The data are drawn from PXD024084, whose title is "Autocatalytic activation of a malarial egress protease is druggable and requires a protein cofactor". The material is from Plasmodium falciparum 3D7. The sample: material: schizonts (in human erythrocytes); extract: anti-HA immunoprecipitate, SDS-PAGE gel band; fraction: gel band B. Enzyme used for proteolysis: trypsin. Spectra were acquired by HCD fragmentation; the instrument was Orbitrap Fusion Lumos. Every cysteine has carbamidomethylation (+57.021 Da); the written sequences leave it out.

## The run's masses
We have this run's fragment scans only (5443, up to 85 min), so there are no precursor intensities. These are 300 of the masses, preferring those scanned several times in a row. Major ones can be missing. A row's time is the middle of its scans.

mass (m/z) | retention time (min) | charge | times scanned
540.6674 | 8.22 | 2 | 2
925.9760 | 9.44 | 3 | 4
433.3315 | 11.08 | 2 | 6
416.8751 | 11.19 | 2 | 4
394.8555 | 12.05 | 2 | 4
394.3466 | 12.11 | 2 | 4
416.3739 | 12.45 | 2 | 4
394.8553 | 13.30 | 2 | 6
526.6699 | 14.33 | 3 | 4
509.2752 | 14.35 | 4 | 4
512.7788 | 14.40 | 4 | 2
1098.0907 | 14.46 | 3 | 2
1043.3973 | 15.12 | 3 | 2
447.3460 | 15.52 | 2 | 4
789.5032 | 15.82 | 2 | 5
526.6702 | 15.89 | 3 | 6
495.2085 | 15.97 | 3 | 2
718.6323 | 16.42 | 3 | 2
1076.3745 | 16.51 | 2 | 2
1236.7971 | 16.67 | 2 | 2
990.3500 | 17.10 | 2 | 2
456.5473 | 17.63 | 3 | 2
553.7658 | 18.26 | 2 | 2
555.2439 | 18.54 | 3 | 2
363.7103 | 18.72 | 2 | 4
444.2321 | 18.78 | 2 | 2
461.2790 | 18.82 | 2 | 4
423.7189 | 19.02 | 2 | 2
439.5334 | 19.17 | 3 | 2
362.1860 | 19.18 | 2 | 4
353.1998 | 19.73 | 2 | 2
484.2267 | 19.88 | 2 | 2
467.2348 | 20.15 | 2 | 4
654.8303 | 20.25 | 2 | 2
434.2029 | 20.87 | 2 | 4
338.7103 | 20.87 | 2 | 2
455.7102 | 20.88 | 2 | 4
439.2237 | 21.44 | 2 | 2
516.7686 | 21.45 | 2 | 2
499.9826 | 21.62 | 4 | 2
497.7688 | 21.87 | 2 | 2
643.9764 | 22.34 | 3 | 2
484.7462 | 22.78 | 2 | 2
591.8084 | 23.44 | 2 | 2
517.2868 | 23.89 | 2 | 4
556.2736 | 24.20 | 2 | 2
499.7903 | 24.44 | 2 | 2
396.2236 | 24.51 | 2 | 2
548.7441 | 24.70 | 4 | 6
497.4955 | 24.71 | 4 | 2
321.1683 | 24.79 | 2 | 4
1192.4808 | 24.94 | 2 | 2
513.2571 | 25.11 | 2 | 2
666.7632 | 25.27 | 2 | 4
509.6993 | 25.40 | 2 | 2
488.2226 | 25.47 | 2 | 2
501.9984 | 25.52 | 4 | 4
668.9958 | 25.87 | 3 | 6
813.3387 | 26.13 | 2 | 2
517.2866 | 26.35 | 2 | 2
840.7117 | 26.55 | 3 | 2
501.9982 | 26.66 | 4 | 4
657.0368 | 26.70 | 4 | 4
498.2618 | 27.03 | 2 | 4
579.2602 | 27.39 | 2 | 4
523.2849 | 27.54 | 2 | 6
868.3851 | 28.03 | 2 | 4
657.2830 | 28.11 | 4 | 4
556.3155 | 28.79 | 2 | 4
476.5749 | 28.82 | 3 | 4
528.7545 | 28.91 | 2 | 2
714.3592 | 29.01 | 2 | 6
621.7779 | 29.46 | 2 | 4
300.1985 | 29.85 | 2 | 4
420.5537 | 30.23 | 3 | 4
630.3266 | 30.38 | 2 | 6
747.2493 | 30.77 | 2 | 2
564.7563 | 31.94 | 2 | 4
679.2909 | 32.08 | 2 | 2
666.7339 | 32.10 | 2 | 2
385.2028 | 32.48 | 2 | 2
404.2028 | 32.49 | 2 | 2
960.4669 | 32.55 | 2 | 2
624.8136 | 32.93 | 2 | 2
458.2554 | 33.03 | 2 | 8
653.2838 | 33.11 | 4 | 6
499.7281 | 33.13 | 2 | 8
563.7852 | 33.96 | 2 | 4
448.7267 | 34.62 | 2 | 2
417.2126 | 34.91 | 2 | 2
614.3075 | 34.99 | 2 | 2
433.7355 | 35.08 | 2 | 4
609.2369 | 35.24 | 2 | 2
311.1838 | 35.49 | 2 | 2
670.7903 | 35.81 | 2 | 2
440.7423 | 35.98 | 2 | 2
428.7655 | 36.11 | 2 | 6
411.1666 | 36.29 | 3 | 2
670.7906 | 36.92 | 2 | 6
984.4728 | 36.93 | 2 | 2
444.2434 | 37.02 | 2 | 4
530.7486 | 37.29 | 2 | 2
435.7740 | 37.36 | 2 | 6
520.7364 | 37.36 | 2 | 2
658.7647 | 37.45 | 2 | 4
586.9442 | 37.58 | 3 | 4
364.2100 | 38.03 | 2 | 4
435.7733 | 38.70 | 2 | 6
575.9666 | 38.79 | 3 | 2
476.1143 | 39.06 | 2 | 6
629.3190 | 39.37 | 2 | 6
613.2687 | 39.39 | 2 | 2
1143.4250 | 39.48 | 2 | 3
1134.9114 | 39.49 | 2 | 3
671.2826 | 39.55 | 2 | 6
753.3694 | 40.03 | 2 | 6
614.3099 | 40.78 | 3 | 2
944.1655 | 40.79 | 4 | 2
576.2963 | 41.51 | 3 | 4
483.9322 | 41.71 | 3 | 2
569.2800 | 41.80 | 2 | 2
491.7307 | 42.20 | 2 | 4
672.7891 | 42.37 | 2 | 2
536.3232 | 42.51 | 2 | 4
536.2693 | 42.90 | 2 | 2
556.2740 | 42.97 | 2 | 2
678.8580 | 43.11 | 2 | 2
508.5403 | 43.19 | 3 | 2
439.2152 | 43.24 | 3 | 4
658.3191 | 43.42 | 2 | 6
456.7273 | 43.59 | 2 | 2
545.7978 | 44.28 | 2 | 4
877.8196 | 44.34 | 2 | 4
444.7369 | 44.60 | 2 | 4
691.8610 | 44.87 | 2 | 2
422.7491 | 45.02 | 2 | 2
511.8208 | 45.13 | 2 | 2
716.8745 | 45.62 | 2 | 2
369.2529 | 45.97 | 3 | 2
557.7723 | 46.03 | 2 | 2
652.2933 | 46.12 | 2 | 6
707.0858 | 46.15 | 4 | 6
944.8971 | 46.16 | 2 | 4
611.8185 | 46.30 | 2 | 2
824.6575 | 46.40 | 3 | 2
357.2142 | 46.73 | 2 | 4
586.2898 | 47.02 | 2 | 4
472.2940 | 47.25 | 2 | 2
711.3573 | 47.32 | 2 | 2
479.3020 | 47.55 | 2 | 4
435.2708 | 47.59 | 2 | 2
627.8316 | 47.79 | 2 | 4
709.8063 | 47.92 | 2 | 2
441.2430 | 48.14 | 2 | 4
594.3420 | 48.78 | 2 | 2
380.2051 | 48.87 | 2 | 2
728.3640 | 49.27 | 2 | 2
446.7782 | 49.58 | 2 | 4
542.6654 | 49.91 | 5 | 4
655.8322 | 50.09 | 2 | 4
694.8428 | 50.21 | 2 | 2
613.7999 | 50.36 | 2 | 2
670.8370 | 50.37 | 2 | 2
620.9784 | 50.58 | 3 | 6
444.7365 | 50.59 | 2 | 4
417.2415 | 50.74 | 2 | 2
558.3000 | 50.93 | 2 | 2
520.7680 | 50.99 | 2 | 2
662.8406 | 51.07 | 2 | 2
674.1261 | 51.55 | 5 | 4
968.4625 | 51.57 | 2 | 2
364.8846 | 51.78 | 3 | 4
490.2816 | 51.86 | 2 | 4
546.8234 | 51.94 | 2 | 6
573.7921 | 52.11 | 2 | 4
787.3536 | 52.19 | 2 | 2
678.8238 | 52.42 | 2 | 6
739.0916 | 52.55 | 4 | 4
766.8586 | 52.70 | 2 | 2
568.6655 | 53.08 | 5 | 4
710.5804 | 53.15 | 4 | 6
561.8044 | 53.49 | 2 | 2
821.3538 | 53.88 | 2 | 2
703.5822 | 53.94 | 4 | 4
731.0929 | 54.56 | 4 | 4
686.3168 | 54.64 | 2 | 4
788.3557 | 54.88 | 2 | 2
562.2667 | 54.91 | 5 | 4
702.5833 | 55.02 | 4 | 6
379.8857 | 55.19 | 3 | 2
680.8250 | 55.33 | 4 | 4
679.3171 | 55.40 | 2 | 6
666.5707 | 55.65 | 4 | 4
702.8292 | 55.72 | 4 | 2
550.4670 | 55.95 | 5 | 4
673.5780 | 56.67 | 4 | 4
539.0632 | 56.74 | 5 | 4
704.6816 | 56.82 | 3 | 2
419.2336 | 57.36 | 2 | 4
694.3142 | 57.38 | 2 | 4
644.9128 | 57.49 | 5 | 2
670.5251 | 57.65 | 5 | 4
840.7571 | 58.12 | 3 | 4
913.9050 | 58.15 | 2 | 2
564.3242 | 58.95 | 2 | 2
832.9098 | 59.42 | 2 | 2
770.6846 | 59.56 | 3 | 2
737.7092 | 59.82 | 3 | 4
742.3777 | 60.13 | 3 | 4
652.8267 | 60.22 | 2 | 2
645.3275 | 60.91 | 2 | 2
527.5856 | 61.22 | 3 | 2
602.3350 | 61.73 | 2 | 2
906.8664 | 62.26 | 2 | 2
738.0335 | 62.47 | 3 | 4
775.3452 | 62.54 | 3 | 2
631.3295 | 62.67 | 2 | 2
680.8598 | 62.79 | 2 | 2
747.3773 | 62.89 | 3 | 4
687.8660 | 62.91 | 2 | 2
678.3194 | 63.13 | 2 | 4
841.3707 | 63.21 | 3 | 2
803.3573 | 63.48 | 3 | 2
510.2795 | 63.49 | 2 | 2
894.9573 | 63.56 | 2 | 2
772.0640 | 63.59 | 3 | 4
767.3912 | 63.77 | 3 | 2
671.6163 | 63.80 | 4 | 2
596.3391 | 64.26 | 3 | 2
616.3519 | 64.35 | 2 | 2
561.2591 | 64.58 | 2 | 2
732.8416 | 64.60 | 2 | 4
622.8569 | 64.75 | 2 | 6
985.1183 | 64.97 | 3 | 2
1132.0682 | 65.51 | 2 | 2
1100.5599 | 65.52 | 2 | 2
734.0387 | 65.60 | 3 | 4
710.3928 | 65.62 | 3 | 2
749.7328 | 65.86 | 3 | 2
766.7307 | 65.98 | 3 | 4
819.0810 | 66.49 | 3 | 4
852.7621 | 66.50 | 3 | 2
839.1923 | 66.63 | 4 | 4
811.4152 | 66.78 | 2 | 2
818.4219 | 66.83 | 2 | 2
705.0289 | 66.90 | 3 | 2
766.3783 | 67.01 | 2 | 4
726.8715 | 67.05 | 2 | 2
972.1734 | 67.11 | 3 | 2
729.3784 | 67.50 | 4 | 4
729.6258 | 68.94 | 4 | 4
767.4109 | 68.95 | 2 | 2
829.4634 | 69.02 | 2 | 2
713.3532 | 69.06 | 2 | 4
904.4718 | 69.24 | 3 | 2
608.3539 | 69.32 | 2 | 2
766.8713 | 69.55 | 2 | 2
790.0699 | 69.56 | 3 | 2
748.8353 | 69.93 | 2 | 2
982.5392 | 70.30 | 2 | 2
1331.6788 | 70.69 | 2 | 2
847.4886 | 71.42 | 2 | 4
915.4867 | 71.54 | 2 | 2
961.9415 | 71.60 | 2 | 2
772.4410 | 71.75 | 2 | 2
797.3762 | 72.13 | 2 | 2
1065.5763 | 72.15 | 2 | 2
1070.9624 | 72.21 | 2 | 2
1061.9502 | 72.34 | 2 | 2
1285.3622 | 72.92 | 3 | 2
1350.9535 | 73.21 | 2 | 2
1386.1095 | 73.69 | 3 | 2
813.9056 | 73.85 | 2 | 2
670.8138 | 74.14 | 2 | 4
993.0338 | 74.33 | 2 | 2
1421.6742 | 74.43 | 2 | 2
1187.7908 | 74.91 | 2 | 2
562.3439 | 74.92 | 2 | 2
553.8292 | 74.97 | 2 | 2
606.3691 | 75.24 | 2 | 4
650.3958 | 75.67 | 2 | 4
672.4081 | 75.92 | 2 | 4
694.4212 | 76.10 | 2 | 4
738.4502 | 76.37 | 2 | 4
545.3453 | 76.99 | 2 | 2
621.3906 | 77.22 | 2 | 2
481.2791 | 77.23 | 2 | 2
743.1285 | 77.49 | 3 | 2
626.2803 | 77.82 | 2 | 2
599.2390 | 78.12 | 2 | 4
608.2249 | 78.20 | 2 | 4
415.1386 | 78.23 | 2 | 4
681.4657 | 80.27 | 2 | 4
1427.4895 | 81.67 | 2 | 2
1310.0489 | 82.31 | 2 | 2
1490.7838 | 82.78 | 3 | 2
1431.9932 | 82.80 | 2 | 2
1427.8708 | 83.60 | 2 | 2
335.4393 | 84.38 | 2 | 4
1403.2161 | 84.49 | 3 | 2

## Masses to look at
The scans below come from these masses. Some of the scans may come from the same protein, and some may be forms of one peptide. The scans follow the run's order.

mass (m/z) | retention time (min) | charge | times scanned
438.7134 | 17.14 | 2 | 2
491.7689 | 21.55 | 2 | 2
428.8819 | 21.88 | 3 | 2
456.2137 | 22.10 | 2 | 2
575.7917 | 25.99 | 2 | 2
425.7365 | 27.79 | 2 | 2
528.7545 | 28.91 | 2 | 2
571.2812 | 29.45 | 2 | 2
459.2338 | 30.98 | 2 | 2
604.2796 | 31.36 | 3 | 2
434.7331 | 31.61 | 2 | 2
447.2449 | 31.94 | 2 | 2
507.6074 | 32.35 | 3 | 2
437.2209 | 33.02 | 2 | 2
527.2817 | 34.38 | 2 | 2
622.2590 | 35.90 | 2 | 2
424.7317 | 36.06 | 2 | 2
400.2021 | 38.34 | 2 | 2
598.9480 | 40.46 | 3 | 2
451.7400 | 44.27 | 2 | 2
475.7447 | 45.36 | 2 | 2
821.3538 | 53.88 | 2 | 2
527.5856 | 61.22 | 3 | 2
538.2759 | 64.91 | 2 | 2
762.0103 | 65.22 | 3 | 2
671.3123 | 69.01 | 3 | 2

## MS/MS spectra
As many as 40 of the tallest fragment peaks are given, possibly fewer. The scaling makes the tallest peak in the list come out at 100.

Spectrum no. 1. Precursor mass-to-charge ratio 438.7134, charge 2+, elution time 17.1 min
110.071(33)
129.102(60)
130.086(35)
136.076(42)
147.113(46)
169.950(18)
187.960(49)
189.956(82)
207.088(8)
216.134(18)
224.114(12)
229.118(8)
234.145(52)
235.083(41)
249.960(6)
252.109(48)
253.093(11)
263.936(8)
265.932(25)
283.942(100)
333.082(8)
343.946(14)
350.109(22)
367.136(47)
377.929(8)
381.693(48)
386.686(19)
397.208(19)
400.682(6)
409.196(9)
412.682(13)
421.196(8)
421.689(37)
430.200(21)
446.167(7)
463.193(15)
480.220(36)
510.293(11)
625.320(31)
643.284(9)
Assignment: NHDIYSK
Probability correct: 0.99
Peaks accounted for:
147.113 y1 +K
234.145 y2 +S
397.208 y3 +Y
510.293 y4 +I
625.320 y5 +D
381.693 y6++ +H
252.109 b2 +NH
367.136 b3 +D
480.220 b4 +I
643.284 b5 +Y
129.102 y1-H2O
130.086 y1-NH3
216.134 y2-H2O
235.083 b2-NH3
350.109 b3-NH3
463.193 b4-NH3
224.114 a2
430.200 precursor-NH3++
229.118 int(DI)
253.093 int(HD)
110.071 Imm-H
136.076 Imm-Y

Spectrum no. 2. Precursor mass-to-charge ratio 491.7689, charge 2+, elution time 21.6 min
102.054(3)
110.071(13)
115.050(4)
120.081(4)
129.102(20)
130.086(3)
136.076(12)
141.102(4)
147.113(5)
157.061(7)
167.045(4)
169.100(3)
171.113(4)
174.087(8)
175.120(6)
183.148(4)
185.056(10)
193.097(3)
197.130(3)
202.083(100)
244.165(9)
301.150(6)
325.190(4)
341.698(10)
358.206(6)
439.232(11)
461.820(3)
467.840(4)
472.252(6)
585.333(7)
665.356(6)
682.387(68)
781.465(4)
Assignment: SNVPLNNPK
Probability correct: 0.99
Peaks accounted for:
147.113 y1 +K
244.165 y2 +P
358.206 y3 +N
472.252 y4 +N
585.333 y5 +L
682.387 y6 +P
341.698 y6++
781.465 y7 +V
202.083 b2 +SN
301.150 b3 +V
129.102 y1-H2O
130.086 y1-NH3
665.356 y6-NH3
185.056 b2-NH3
174.087 a2
197.130 int(VP)
439.232 int(PLNN)

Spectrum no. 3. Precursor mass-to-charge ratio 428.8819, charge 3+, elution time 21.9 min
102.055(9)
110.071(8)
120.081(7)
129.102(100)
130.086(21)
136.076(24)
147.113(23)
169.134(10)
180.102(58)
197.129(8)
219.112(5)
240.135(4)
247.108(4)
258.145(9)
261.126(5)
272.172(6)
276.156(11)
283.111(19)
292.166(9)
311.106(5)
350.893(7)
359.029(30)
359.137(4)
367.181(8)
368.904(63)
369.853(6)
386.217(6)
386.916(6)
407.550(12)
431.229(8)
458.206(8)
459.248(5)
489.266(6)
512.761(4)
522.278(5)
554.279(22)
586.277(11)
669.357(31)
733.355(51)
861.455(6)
Assignment: LM(+15.99)YKPM(+15.99)NVEK
Probability correct: 0.98
Peaks accounted for:
147.113 y1 +K
276.156 y2 +E
489.266 y4 +NV
733.355 y6 +PM(+15.99)
367.181 y6++
861.455 y7 +K
431.229 y7++
512.761 y8++ +Y
586.277 y9++ +M(+15.99)
261.126 b2 +LM(+15.99)
129.102 y1-H2O
130.086 y1-NH3
258.145 y2-H2O
669.357 y6-CH4SO
554.279 y9-CH4SO++
197.129 b2-CH4SO
407.550 precursor-CH4SO+++
359.137 int(PM(+15.99)N)
458.206 int(PM(+15.99)NV)
102.055 Imm-E
136.076 Imm-Y

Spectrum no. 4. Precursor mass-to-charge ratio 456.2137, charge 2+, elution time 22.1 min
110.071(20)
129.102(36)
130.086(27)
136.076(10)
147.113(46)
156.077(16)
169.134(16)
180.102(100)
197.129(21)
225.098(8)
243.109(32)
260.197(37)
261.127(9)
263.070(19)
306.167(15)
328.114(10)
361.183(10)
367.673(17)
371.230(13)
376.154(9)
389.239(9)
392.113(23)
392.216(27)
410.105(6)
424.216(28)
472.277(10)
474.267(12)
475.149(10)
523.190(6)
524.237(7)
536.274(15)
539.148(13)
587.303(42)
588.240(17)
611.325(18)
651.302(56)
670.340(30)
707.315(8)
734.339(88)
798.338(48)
Assignment: LM(+15.99)DM(+15.99)ELK
Probability correct: 0.99
Peaks accounted for:
147.113 y1 +K
260.197 y2 +L
389.239 y3 +E
536.274 y4 +M(+15.99)
651.302 y5 +D
798.338 y6 +M(+15.99)
261.127 b2 +LM(+15.99)
376.154 b3 +D
523.190 b4 +M(+15.99)
129.102 y1-H2O
130.086 y1-NH3
371.230 y3-H2O
472.277 y4-CH4SO
587.303 y5-CH4SO
734.339 y6-CH4SO
197.129 b2-CH4SO
424.216 precursor-CH4SO++
392.113 int(DM(+15.99)E)
410.105 int(M(+15.99)DM(+15.99))
539.148 int(M(+15.99)DM(+15.99)E)

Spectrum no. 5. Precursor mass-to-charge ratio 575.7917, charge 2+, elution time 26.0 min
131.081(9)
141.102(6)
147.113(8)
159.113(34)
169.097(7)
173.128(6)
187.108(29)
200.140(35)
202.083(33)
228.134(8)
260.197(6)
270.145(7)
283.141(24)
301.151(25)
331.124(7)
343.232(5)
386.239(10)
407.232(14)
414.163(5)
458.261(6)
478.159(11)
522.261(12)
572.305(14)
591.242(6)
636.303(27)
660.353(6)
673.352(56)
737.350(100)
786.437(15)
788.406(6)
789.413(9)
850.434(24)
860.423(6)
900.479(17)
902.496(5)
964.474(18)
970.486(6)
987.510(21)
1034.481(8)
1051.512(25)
Assignment: VSNITNDM(+15.99)IK
Probability correct: 0.99
Peaks accounted for:
147.113 y1 +K
260.197 y2 +I
407.232 y3 +M(+15.99)
522.261 y4 +D
636.303 y5 +N
737.350 y6 +T
850.434 y7 +I
964.474 y8 +N
1051.512 y9 +S
187.108 b2 +VS
301.151 b3 +N
343.232 y3-CH4SO
458.261 y4-CH4SO
572.305 y5-CH4SO
673.352 y6-CH4SO
786.437 y7-CH4SO
900.479 y8-CH4SO
987.510 y9-CH4SO
1034.481 y9-NH3
169.097 b2-H2O
283.141 b3-H2O
159.113 a2
200.140 int(NI-CO)
202.083 int(SN)
228.134 int(NI)
331.124 int(TND)
478.159 int(TNDM(+15.99))

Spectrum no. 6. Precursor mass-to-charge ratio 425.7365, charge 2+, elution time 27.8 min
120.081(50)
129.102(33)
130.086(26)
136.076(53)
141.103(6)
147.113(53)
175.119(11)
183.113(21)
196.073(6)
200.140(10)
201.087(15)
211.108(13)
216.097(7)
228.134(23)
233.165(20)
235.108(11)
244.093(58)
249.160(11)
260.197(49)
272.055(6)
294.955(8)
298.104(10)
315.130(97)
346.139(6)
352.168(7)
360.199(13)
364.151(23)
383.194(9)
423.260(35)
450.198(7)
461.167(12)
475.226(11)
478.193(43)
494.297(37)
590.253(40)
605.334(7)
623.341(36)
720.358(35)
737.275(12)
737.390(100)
Assignment: INEAYIK
Probability correct: 0.99
Peaks accounted for:
147.113 y1 +K
260.197 y2 +I
423.260 y3 +Y
494.297 y4 +A
623.341 y5 +E
737.390 y6 +N
228.134 b2 +IN
129.102 y1-H2O
130.086 y1-NH3
605.334 y5-H2O
720.358 y6-NH3
211.108 b2-NH3
200.140 a2
201.087 int(EA)
216.097 int(NE-CO)
235.108 int(AY)
244.093 int(NE)
315.130 int(NEA)
346.139 int(EAY-H2O)
364.151 int(EAY)
478.193 int(NEAY)
136.076 Imm-Y

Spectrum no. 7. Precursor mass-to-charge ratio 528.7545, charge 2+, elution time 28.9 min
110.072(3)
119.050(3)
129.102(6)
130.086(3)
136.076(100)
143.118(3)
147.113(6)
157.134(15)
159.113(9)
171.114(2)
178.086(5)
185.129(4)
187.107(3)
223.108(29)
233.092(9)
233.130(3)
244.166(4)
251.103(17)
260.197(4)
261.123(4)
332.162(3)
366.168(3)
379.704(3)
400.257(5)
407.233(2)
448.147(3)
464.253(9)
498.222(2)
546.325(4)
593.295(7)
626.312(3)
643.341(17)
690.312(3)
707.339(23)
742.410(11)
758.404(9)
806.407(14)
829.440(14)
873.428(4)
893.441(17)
Assignment: YSVNEGM(+15.99)LK
Probability correct: 0.99
Peaks accounted for:
147.113 y1 +K
260.197 y2 +L
407.233 y3 +M(+15.99)
464.253 y4 +G
593.295 y5 +E
707.339 y6 +N
806.407 y7 +V
893.441 y8 +S
251.103 b2 +YS
129.102 y1-H2O
130.086 y1-NH3
400.257 y4-CH4SO
643.341 y6-CH4SO
690.312 y6-NH3
742.410 y7-CH4SO
829.440 y8-CH4SO
233.092 b2-H2O
332.162 b3-H2O
223.108 a2
159.113 int(SV-CO)
187.107 int(SV)
448.147 int(NEGM(+15.99))
136.076 Imm-Y

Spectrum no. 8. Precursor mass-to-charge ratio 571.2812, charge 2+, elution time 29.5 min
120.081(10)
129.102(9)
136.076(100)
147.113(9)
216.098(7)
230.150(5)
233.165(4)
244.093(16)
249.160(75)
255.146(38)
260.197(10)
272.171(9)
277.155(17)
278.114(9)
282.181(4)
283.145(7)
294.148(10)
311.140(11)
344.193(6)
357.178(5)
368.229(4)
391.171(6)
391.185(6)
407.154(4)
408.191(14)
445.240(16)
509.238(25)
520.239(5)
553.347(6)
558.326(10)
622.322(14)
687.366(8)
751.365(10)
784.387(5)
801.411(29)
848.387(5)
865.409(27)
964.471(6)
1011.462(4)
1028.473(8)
Assignment: LYNEITNM(+15.99)K
Probability correct: 0.99
Peaks accounted for:
147.113 y1 +K
294.148 y2 +M(+15.99)
408.191 y3 +N
509.238 y4 +T
622.322 y5 +I
751.365 y6 +E
865.409 y7 +N
1028.473 y8 +Y
277.155 b2 +LY
520.239 b4 +NE
129.102 y1-H2O
230.150 y2-CH4SO
344.193 y3-CH4SO
445.240 y4-CH4SO
558.326 y5-CH4SO
687.366 y6-CH4SO
801.411 y7-CH4SO
848.387 y7-NH3
964.471 y8-CH4SO
249.160 a2
216.098 int(TN)
244.093 int(NE)
278.114 int(YN)
357.178 int(NEI)
407.154 int(YNE)
136.076 Imm-Y

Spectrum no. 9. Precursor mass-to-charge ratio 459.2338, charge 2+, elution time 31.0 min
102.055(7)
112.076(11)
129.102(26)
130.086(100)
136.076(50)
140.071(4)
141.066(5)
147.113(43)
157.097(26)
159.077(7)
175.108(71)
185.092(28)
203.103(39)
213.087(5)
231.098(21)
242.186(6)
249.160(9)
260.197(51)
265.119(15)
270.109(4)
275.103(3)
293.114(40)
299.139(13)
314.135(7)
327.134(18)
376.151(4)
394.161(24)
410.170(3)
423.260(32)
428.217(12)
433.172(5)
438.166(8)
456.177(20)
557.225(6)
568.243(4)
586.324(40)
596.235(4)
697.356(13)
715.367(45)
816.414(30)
Assignment: TTEYYLK
Probability correct: 0.99
Peaks accounted for:
147.113 y1 +K
260.197 y2 +L
423.260 y3 +Y
586.324 y4 +Y
715.367 y5 +E
816.414 y6 +T
203.103 b2 +TT
129.102 y1-H2O
130.086 y1-NH3
242.186 y2-H2O
697.356 y5-H2O
185.092 b2-H2O
314.135 b3-H2O
175.108 a2
213.087 int(TE-H2O)
231.098 int(TE)
265.119 int(EY-CO)
275.103 int(EY-H2O)
293.114 int(EY)
299.139 int(YY-CO)
327.134 int(YY)
376.151 int(TEY-H2O)
394.161 int(TEY)
438.166 int(EYY-H2O)
456.177 int(EYY)
557.225 int(TEYY)
102.055 Imm-E
136.076 Imm-Y

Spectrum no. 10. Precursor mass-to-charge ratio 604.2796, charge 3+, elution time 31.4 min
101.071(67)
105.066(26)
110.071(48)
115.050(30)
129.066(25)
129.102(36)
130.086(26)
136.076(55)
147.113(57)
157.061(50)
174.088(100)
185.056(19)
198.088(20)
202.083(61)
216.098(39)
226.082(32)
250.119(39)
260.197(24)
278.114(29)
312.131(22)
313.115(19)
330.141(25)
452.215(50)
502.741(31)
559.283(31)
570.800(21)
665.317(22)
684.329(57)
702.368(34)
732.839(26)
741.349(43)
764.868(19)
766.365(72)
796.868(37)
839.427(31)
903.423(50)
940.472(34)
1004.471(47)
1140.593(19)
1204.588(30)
Assignment: NSQNYSLTHTEEM(+15.99)IK
Probability correct: 0.99
Peaks accounted for:
147.113 y1 +K
260.197 y2 +I
665.317 y5 +EEM(+15.99)
766.365 y6 +T
903.423 y7 +H
452.215 y7++
1004.471 y8 +T
502.741 y8++
559.283 y9++ +L
1204.588 y10 +S
684.329 y11++ +Y
741.349 y12++ +N
202.083 b2 +NS
330.141 b3 +Q
129.102 y1-H2O
130.086 y1-NH3
702.368 y6-CH4SO
839.427 y7-CH4SO
940.472 y8-CH4SO
1140.593 y10-CH4SO
732.839 y12-NH3++
796.868 y13-NH3++
185.056 b2-NH3
312.131 b3-H2O
313.115 b3-NH3
174.088 a2
198.088 int(SQ-H2O)
216.098 int(SQ)
250.119 int(NY-CO)
278.114 int(NY)
101.071 Imm-Q
110.071 Imm-H
136.076 Imm-Y

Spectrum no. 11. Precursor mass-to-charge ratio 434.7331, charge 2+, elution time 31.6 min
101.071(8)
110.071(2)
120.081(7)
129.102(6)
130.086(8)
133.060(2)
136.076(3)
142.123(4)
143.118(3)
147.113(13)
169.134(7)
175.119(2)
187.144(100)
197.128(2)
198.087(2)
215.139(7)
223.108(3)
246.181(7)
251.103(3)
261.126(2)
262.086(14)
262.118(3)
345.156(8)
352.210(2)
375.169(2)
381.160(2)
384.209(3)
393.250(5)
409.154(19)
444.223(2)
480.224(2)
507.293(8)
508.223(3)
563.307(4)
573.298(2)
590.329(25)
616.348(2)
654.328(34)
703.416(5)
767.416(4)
Assignment: TIM(+15.99)NFVK
Probability correct: 0.99
Peaks accounted for:
147.113 y1 +K
246.181 y2 +V
393.250 y3 +F
507.293 y4 +N
654.328 y5 +M(+15.99)
767.416 y6 +I
384.209 y6++
215.139 b2 +TI
129.102 y1-H2O
130.086 y1-NH3
590.329 y5-CH4SO
703.416 y6-CH4SO
352.210 y6-CH4SO++
197.128 b2-H2O
187.144 a2
261.126 int(IM(+15.99))
262.086 int(M(+15.99)N)
262.118 int(NF)
375.169 int(IM(+15.99)N)
409.154 int(M(+15.99)NF)
508.223 int(M(+15.99)NFV)
120.081 Imm-F

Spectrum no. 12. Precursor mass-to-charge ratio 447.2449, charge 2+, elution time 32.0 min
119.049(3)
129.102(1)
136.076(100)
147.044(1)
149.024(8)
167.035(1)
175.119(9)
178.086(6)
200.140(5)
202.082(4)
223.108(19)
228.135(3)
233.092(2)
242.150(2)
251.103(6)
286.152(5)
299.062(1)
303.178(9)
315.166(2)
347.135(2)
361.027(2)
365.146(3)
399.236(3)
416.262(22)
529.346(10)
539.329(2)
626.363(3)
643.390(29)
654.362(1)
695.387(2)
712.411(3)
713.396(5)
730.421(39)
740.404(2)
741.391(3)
Assignment: YSNILQR
Probability correct: 0.99
Peaks accounted for:
175.119 y1 +R
303.178 y2 +Q
416.262 y3 +L
529.346 y4 +I
643.390 y5 +N
730.421 y6 +S
251.103 b2 +YS
365.146 b3 +N
286.152 y2-NH3
399.236 y3-NH3
626.363 y5-NH3
712.411 y6-H2O
713.396 y6-NH3
233.092 b2-H2O
347.135 b3-H2O
223.108 a2
200.140 int(NI-CO)
202.082 int(SN)
228.135 int(NI)
242.150 int(LQ)
315.166 int(SNI)
136.076 Imm-Y

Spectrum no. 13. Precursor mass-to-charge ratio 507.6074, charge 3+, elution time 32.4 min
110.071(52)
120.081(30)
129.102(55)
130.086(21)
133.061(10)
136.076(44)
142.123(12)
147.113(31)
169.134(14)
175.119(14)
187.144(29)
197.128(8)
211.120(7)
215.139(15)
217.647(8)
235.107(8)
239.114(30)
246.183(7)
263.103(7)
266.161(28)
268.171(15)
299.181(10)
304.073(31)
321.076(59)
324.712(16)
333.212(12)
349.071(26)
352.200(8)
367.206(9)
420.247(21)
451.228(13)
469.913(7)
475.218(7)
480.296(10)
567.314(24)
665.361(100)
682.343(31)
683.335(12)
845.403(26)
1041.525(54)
Assignment: LTHKPVYDFSSVK
Probability correct: 0.99
Peaks accounted for:
147.113 y1 +K
246.183 y2 +V
333.212 y3 +S
420.247 y4 +S
567.314 y5 +F
682.343 y6 +D
845.403 y7 +Y
1041.525 y9 +PV
469.913 y12+++ +THK
215.139 b2 +LT
352.200 b3 +H
480.296 b4 +K
129.102 y1-H2O
130.086 y1-NH3
197.128 b2-H2O
187.144 a2
211.120 int(TH-CO)
235.107 int(FS)
239.114 int(TH)
263.103 int(DF)
266.161 int(HK)
367.206 int(THK)
475.218 int(PVYD)
110.071 Imm-H
120.081 Imm-F
136.076 Imm-Y

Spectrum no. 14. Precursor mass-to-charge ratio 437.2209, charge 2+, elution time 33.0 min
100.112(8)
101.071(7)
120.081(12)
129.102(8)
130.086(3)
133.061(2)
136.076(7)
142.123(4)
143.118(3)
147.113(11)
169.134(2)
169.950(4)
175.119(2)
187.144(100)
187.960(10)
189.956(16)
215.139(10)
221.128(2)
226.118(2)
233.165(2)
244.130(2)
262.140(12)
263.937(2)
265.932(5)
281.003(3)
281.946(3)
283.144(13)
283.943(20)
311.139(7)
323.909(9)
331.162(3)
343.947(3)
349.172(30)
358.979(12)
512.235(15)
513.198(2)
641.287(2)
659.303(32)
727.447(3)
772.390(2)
Assignment: TIFYSDK
Probability correct: 0.99
Peaks accounted for:
147.113 y1 +K
262.140 y2 +D
349.172 y3 +S
512.235 y4 +Y
659.303 y5 +F
772.390 y6 +I
215.139 b2 +TI
129.102 y1-H2O
130.086 y1-NH3
244.130 y2-H2O
331.162 y3-H2O
641.287 y5-H2O
187.144 a2
283.144 int(FY-CO)
311.139 int(FY)
513.198 int(FYSD)
120.081 Imm-F
136.076 Imm-Y

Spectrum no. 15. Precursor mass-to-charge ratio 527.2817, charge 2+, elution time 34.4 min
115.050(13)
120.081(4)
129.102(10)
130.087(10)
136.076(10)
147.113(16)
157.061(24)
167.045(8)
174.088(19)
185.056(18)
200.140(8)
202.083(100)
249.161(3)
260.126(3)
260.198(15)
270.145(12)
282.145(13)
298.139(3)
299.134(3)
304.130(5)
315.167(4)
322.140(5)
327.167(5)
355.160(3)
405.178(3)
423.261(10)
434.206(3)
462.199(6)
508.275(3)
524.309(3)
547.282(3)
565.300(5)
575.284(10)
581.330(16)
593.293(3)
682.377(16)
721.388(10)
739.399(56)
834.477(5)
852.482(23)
Assignment: SNLGTGTYLK
Probability correct: 0.99
Peaks accounted for:
147.113 y1 +K
260.198 y2 +L
423.261 y3 +Y
524.309 y4 +T
581.330 y5 +G
682.377 y6 +T
739.399 y7 +G
852.482 y8 +L
202.083 b2 +SN
315.167 b3 +L
129.102 y1-H2O
130.087 y1-NH3
721.388 y7-H2O
834.477 y8-H2O
185.056 b2-NH3
298.139 b3-NH3
355.160 b4-NH3
174.088 a2
260.126 int(TGT)
304.130 int(GTY-H2O)
322.140 int(GTY)
136.076 Imm-Y

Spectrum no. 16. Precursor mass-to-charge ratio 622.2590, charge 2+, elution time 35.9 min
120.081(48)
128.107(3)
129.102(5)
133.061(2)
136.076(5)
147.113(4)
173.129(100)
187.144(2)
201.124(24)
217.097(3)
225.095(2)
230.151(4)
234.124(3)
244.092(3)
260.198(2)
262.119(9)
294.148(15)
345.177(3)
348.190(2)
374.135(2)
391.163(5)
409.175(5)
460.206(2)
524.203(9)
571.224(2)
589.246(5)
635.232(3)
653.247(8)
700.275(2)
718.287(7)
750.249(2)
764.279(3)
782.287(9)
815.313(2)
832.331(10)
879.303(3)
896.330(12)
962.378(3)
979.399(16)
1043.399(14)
Assignment: SIFNEEDDM(+15.99)K
Probability correct: 0.99
Peaks accounted for:
147.113 y1 +K
294.148 y2 +M(+15.99)
409.175 y3 +D
524.203 y4 +D
653.247 y5 +E
782.287 y6 +E
896.330 y7 +N
1043.399 y8 +F
201.124 b2 +SI
348.190 b3 +F
129.102 y1-H2O
230.151 y2-CH4SO
345.177 y3-CH4SO
391.163 y3-H2O
460.206 y4-CH4SO
589.246 y5-CH4SO
635.232 y5-H2O
718.287 y6-CH4SO
764.279 y6-H2O
832.331 y7-CH4SO
879.303 y7-NH3
979.399 y8-CH4SO
173.129 a2
234.124 int(FN-CO)
244.092 int(NE)
262.119 int(FN)
120.081 Imm-F

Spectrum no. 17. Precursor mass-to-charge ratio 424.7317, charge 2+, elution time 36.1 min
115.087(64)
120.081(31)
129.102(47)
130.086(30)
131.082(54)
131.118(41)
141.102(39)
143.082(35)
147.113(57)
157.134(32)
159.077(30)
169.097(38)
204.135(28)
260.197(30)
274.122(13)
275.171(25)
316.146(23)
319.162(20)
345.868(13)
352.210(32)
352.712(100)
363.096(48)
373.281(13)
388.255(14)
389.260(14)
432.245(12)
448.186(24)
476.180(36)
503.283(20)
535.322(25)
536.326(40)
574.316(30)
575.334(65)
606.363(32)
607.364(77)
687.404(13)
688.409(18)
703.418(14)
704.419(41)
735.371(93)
Assignment: LCSDILK
Probability correct: 0.99
Peaks accounted for:
147.113 y1 +K
260.197 y2 +L
373.281 y3 +I
575.334 y5 +SD
735.371 y6 +C
274.122 b2 +LC
476.180 b4 +SD
129.102 y1-H2O
130.086 y1-NH3
448.186 a4
363.096 int(CSD)

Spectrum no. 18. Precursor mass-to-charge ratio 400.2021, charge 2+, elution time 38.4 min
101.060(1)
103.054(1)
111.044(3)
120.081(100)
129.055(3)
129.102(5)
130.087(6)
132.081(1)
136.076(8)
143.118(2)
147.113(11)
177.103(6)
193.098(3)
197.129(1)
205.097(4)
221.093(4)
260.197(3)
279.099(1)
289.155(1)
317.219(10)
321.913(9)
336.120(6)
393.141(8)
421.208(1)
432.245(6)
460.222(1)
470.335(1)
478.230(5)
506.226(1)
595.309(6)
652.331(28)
Assignment: FGYDGIK
Probability correct: 0.99
Peaks accounted for:
147.113 y1 +K
260.197 y2 +I
317.219 y3 +G
432.245 y4 +D
595.309 y5 +Y
652.331 y6 +G
205.097 b2 +FG
129.102 y1-H2O
130.087 y1-NH3
289.155 y5-H2O++
177.103 a2
193.098 int(GY-CO)
221.093 int(GY)
279.099 int(YD)
336.120 int(GYD)
393.141 int(GYDG)
120.081 Imm-F
136.076 Imm-Y

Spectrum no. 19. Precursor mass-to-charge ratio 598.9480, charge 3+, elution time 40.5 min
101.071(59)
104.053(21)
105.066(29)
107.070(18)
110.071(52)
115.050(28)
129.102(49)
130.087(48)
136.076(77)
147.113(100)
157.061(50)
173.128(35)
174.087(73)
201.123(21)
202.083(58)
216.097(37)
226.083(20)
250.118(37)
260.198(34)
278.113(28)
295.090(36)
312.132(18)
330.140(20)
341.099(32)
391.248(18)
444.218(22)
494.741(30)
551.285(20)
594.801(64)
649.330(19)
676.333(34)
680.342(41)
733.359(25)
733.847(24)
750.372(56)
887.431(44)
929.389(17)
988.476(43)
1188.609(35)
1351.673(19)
Relative to scan 10, the neutral mass is about 15.99 Da lighter. Shared peaks include that scan's b2, b3, y1 and y2. Moved by the same mass, divided by the ion's charge: scan 10's y5 to 649.330, y6 to 750.372, y7 to 887.431, y7++ to 444.218, y8 to 988.476.
Assignment: NSQNYSLTHTEEMIK
Probability correct: 0.99
Peaks accounted for:
147.113 y1 +K
260.198 y2 +I
649.330 y5 +EEM
750.372 y6 +T
887.431 y7 +H
444.218 y7++
988.476 y8 +T
494.741 y8++
551.285 y9++ +L
1188.609 y10 +S
594.801 y10++
1351.673 y11 +Y
676.333 y11++
733.359 y12++ +N
202.083 b2 +NS
330.140 b3 +Q
129.102 y1-H2O
130.087 y1-NH3
312.132 b3-H2O
174.087 a2
173.128 int(SL-CO)
201.123 int(SL)
216.097 int(SQ)
250.118 int(NY-CO)
278.113 int(NY)
101.071 Imm-Q
104.053 Imm-M
110.071 Imm-H
136.076 Imm-Y

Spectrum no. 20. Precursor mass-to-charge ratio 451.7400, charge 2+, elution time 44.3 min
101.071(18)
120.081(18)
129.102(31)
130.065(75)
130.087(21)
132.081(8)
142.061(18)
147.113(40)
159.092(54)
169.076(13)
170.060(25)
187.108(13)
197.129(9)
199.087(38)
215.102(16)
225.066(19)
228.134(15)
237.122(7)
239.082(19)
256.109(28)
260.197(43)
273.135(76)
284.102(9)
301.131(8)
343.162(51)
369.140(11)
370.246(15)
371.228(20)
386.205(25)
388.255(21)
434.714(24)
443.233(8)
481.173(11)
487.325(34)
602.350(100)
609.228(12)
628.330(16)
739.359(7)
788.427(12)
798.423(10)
Assignment: NWDVQIK
Probability correct: 0.99
Peaks accounted for:
147.113 y1 +K
260.197 y2 +I
388.255 y3 +Q
487.325 y4 +V
602.350 y5 +D
788.427 y6 +W
301.131 b2 +NW
129.102 y1-H2O
130.087 y1-NH3
370.246 y3-H2O
371.228 y3-NH3
386.205 y6-NH3++
284.102 b2-NH3
273.135 a2
187.108 int(DV-CO)
215.102 int(DV)
228.134 int(VQ)
343.162 int(DVQ)
101.071 Imm-Q
159.092 Imm-W

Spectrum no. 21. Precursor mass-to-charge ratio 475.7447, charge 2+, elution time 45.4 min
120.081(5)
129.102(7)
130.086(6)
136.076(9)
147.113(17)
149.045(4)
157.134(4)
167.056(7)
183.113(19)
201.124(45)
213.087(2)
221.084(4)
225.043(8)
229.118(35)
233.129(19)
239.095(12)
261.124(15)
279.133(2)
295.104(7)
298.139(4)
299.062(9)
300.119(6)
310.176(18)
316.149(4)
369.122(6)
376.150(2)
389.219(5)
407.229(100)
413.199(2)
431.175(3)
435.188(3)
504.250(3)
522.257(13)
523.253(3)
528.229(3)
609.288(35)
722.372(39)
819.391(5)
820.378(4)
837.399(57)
Assignment: LDISDPYK
Probability correct: 0.99
Peaks accounted for:
147.113 y1 +K
310.176 y2 +Y
407.229 y3 +P
522.257 y4 +D
609.288 y5 +S
722.372 y6 +I
837.399 y7 +D
229.118 b2 +LD
129.102 y1-H2O
130.086 y1-NH3
389.219 y3-H2O
504.250 y4-H2O
819.391 y7-H2O
820.378 y7-NH3
201.124 a2
213.087 int(DP)
233.129 int(PY-CO)
261.124 int(PY)
298.139 int(DIS-H2O)
300.119 int(SDP)
316.149 int(DIS)
376.150 int(DPY)
431.175 int(DISD)
136.076 Imm-Y

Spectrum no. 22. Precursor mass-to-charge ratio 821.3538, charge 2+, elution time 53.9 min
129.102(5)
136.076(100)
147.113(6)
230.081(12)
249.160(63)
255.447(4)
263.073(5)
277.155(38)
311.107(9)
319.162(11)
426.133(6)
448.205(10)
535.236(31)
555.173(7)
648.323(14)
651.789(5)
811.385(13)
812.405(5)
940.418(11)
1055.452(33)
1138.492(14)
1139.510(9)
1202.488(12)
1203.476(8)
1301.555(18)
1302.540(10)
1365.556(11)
Assignment: YLYM(+15.99)DEYLSEGDK
Probability correct: 0.99
Peaks accounted for:
147.113 y1 +K
319.162 y3 +GD
448.205 y4 +E
535.236 y5 +S
648.323 y6 +L
811.385 y7 +Y
940.418 y8 +E
1055.452 y9 +D
1202.488 y10 +M(+15.99)
1365.556 y11 +Y
277.155 b2 +YL
129.102 y1-H2O
1138.492 y10-CH4SO
1301.555 y11-CH4SO
249.160 a2
311.107 int(YM(+15.99))
426.133 int(YM(+15.99)D)
555.173 int(YM(+15.99)DE)
136.076 Imm-Y

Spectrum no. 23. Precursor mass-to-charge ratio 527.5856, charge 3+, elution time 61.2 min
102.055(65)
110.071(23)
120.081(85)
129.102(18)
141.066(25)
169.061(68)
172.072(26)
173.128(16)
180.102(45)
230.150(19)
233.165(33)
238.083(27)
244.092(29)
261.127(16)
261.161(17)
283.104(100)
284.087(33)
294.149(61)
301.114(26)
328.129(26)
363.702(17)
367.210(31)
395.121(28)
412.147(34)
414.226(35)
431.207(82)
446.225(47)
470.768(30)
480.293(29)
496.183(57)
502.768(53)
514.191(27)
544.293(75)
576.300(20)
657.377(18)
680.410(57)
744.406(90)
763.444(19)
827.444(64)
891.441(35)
Assignment: EGNEFLM(+15.99)SILHM(+15.99)K
Probability correct: 0.99
Peaks accounted for:
294.149 y2 +M(+15.99)K
431.207 y3 +H
544.293 y4 +L
657.377 y5 +I
744.406 y6 +S
891.441 y7 +M(+15.99)
446.225 y7++
502.768 y8++ +L
576.300 y9++ +F
301.114 b3 +EGN
129.102 y1-H2O
230.150 y2-CH4SO
367.210 y3-CH4SO
480.293 y4-CH4SO
680.410 y6-CH4SO
363.702 y6-H2O++
827.444 y7-CH4SO
414.226 y7-CH4SO++
470.768 y8-CH4SO++
169.061 b2-H2O
283.104 b3-H2O
284.087 b3-NH3
412.147 b4-H2O
102.055 a1
172.072 int(GN)
233.165 int(FL-CO)
244.092 int(NE)
261.127 int(LM(+15.99))
261.161 int(FL)
110.071 Imm-H
120.081 Imm-F

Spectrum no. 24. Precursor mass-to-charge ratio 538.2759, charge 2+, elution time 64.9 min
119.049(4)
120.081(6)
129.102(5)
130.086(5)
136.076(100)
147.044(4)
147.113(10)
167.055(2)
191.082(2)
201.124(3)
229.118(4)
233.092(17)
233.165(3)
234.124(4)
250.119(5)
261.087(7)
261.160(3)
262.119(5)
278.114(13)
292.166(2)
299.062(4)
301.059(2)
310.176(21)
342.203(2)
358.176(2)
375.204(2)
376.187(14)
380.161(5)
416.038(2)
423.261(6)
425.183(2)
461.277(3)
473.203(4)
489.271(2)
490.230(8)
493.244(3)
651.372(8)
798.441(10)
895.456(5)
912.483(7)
Assignment: YNFLDIYK
Probability correct: 0.99
Peaks accounted for:
147.113 y1 +K
310.176 y2 +Y
423.261 y3 +I
651.372 y5 +LD
798.441 y6 +F
912.483 y7 +N
278.114 b2 +YN
425.183 b3 +F
129.102 y1-H2O
130.086 y1-NH3
292.166 y2-H2O
895.456 y7-NH3
261.087 b2-NH3
250.119 a2
201.124 int(LD-CO)
229.118 int(LD)
233.165 int(FL-CO)
234.124 int(NF-CO)
261.160 int(FL)
262.119 int(NF)
342.203 int(LDI)
375.204 int(NFL)
376.187 int(FLD)
489.271 int(FLDI)
490.230 int(NFLD)
120.081 Imm-F
136.076 Imm-Y

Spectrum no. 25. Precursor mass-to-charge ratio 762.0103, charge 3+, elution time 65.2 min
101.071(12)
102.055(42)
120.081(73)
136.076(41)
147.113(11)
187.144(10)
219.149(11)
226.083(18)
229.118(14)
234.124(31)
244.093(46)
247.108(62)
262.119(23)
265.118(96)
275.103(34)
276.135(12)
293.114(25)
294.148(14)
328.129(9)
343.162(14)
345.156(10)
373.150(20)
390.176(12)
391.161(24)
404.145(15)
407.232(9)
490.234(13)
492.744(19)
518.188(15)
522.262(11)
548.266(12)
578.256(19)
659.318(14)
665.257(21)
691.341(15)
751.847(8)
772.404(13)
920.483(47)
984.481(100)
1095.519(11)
Assignment: EYENFVENFQPDLHDIM(+15.99)K
Probability correct: 0.99
Peaks accounted for:
147.113 y1 +K
294.148 y2 +M(+15.99)
407.232 y3 +I
522.262 y4 +D
659.318 y5 +H
772.404 y6 +L
984.481 y8 +PD
492.744 y8++
751.847 y12++
293.114 b2 +EY
920.483 y8-CH4SO
1095.519 y9-NH3
548.266 y9-NH3++
275.103 b2-H2O
404.145 b3-H2O
518.188 b4-H2O
665.257 b5-H2O
102.055 a1
265.118 a2
226.083 int(EN-H2O)
229.118 int(VE)
234.124 int(NF-CO)
244.093 int(EN)
262.119 int(NF)
276.135 int(FQ)
343.162 int(VEN)
373.150 int(ENF-H2O)
390.176 int(NFQ)
391.161 int(ENF)
578.256 int(PDLHD)
691.341 int(PDLHDI)
101.071 Imm-Q
120.081 Imm-F
136.076 Imm-Y

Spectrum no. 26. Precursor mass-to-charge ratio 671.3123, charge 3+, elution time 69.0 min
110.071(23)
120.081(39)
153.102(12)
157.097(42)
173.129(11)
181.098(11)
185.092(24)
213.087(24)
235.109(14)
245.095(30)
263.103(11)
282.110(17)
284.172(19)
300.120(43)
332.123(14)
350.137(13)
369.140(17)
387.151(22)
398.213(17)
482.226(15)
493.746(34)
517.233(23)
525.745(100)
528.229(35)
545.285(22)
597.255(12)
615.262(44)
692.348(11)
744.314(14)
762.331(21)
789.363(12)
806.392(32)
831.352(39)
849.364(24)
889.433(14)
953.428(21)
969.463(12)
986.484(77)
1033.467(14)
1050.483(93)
Assignment: SPDSLDFSIPM(+15.99)NFFNHK
Probability correct: 0.80
Also possible: PSDSLDFSIPM(+15.99)NFFNHK, probability 0.15
Fragments explained for the first candidate:
284.172 y2 +HK
398.213 y3 +N
545.285 y4 +F
692.348 y5 +F
806.392 y6 +N
953.428 y7 +M(+15.99)
1050.483 y8 +P
525.745 y8++
185.092 b2 +SP
300.120 b3 +D
387.151 b4 +S
615.262 b6 +LD
762.331 b7 +F
849.364 b8 +S
789.363 y6-NH3
889.433 y7-CH4SO
986.484 y8-CH4SO
1033.467 y8-NH3
493.746 y8-CH4SO++
517.233 y8-NH3++
282.110 b3-H2O
369.140 b4-H2O
482.226 b5-H2O
597.255 b6-H2O
744.314 b7-H2O
831.352 b8-H2O
157.097 a2
213.087 int(PD)
235.109 int(FS)
245.095 int(PM(+15.99))
263.103 int(DF)
332.123 int(DFS-H2O)
350.137 int(DFS)
528.229 int(PDSLD)
110.071 Imm-H
120.081 Imm-F

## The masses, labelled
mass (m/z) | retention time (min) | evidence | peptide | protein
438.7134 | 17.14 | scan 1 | NHDIYSK | RhopH2
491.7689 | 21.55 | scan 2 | SNVPLNNPK | RhopH2
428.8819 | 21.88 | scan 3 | LM(+15.99)YKPM(+15.99)NVEK | RhopH2
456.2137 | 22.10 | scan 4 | LM(+15.99)DM(+15.99)ELK | RhopH2
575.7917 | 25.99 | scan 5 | VSNITNDM(+15.99)IK | RhopH2
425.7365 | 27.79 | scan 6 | INEAYIK | RhopH2
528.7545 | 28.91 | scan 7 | YSVNEGM(+15.99)LK | Ring-infected erythrocyte surface antigen (Q8IHN1)
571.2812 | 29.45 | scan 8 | LYNEITNM(+15.99)K | Ribosome biogenesis protein TSR1, putative (Q8IKV7)
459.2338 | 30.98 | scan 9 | TTEYYLK | RhopH2
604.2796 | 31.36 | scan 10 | NSQNYSLTHTEEM(+15.99)IK | RhopH2
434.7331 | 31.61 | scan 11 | TIM(+15.99)NFVK | RhopH2
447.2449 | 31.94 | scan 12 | YSNILQR | Ribosome biogenesis protein TSR1, putative (Q8IKV7)
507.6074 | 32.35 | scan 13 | LTHKPVYDFSSVK | RhopH2
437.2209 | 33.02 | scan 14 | TIFYSDK | Ribosome biogenesis protein TSR1, putative (Q8IKV7)
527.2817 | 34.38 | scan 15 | SNLGTGTYLK | RhopH2
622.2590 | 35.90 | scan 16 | SIFNEEDDM(+15.99)K | Ribosome biogenesis protein TSR1, putative (Q8IKV7)
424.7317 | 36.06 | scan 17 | LCSDILK | RhopH2
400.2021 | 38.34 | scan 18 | FGYDGIK | Ring-infected erythrocyte surface antigen (Q8IHN1)
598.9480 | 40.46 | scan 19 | NSQNYSLTHTEEMIK | RhopH2
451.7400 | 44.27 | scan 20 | NWDVQIK | Ring-infected erythrocyte surface antigen (Q8IHN1)
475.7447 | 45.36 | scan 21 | LDISDPYK | RhopH2
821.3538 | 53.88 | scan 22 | YLYM(+15.99)DEYLSEGDK | RhopH2
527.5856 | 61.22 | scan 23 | EGNEFLM(+15.99)SILHM(+15.99)K | RhopH2
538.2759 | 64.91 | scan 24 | YNFLDIYK | RhopH2
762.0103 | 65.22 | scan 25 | EYENFVENFQPDLHDIM(+15.99)K | RhopH2
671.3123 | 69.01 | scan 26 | SPDSLDFSIPM(+15.99)NFFNHK (uncertain) | RhopH2, if the peptide is right

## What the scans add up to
- Scans 1, 2, 3, 4, 5, 6, 9, 10, 11, 13, 15, 17, 19, 21, 22, 23, 24 and 25: 17 peptides of High molecular weight rhoptry protein 2 (RhopH2, C0H571). These scans cover residues 45-64, 90-102, 149-155, 222-229, 279-285, 466-475, 495-519, 729-735, 803-817, 917-926, 1052-1061, 1180-1188, 1260-1266, 1310-1322 and 1355-1362 of its 1378 residues. Scan 26 may belong here too.
- Scans 7, 18 and 20: 3 peptides of Ring-infected erythrocyte surface antigen (PF3D7_1149200, Q8IHN1). These scans cover residues 605-613, 636-642 and 726-732 of its 1090 residues.
- Scans 8, 12, 14 and 16: 4 peptides of Ribosome biogenesis protein TSR1, putative (PF3D7_1451900, Q8IKV7). These scans cover residues 43-49, 237-245, 367-376 and 738-744 of its 1029 residues.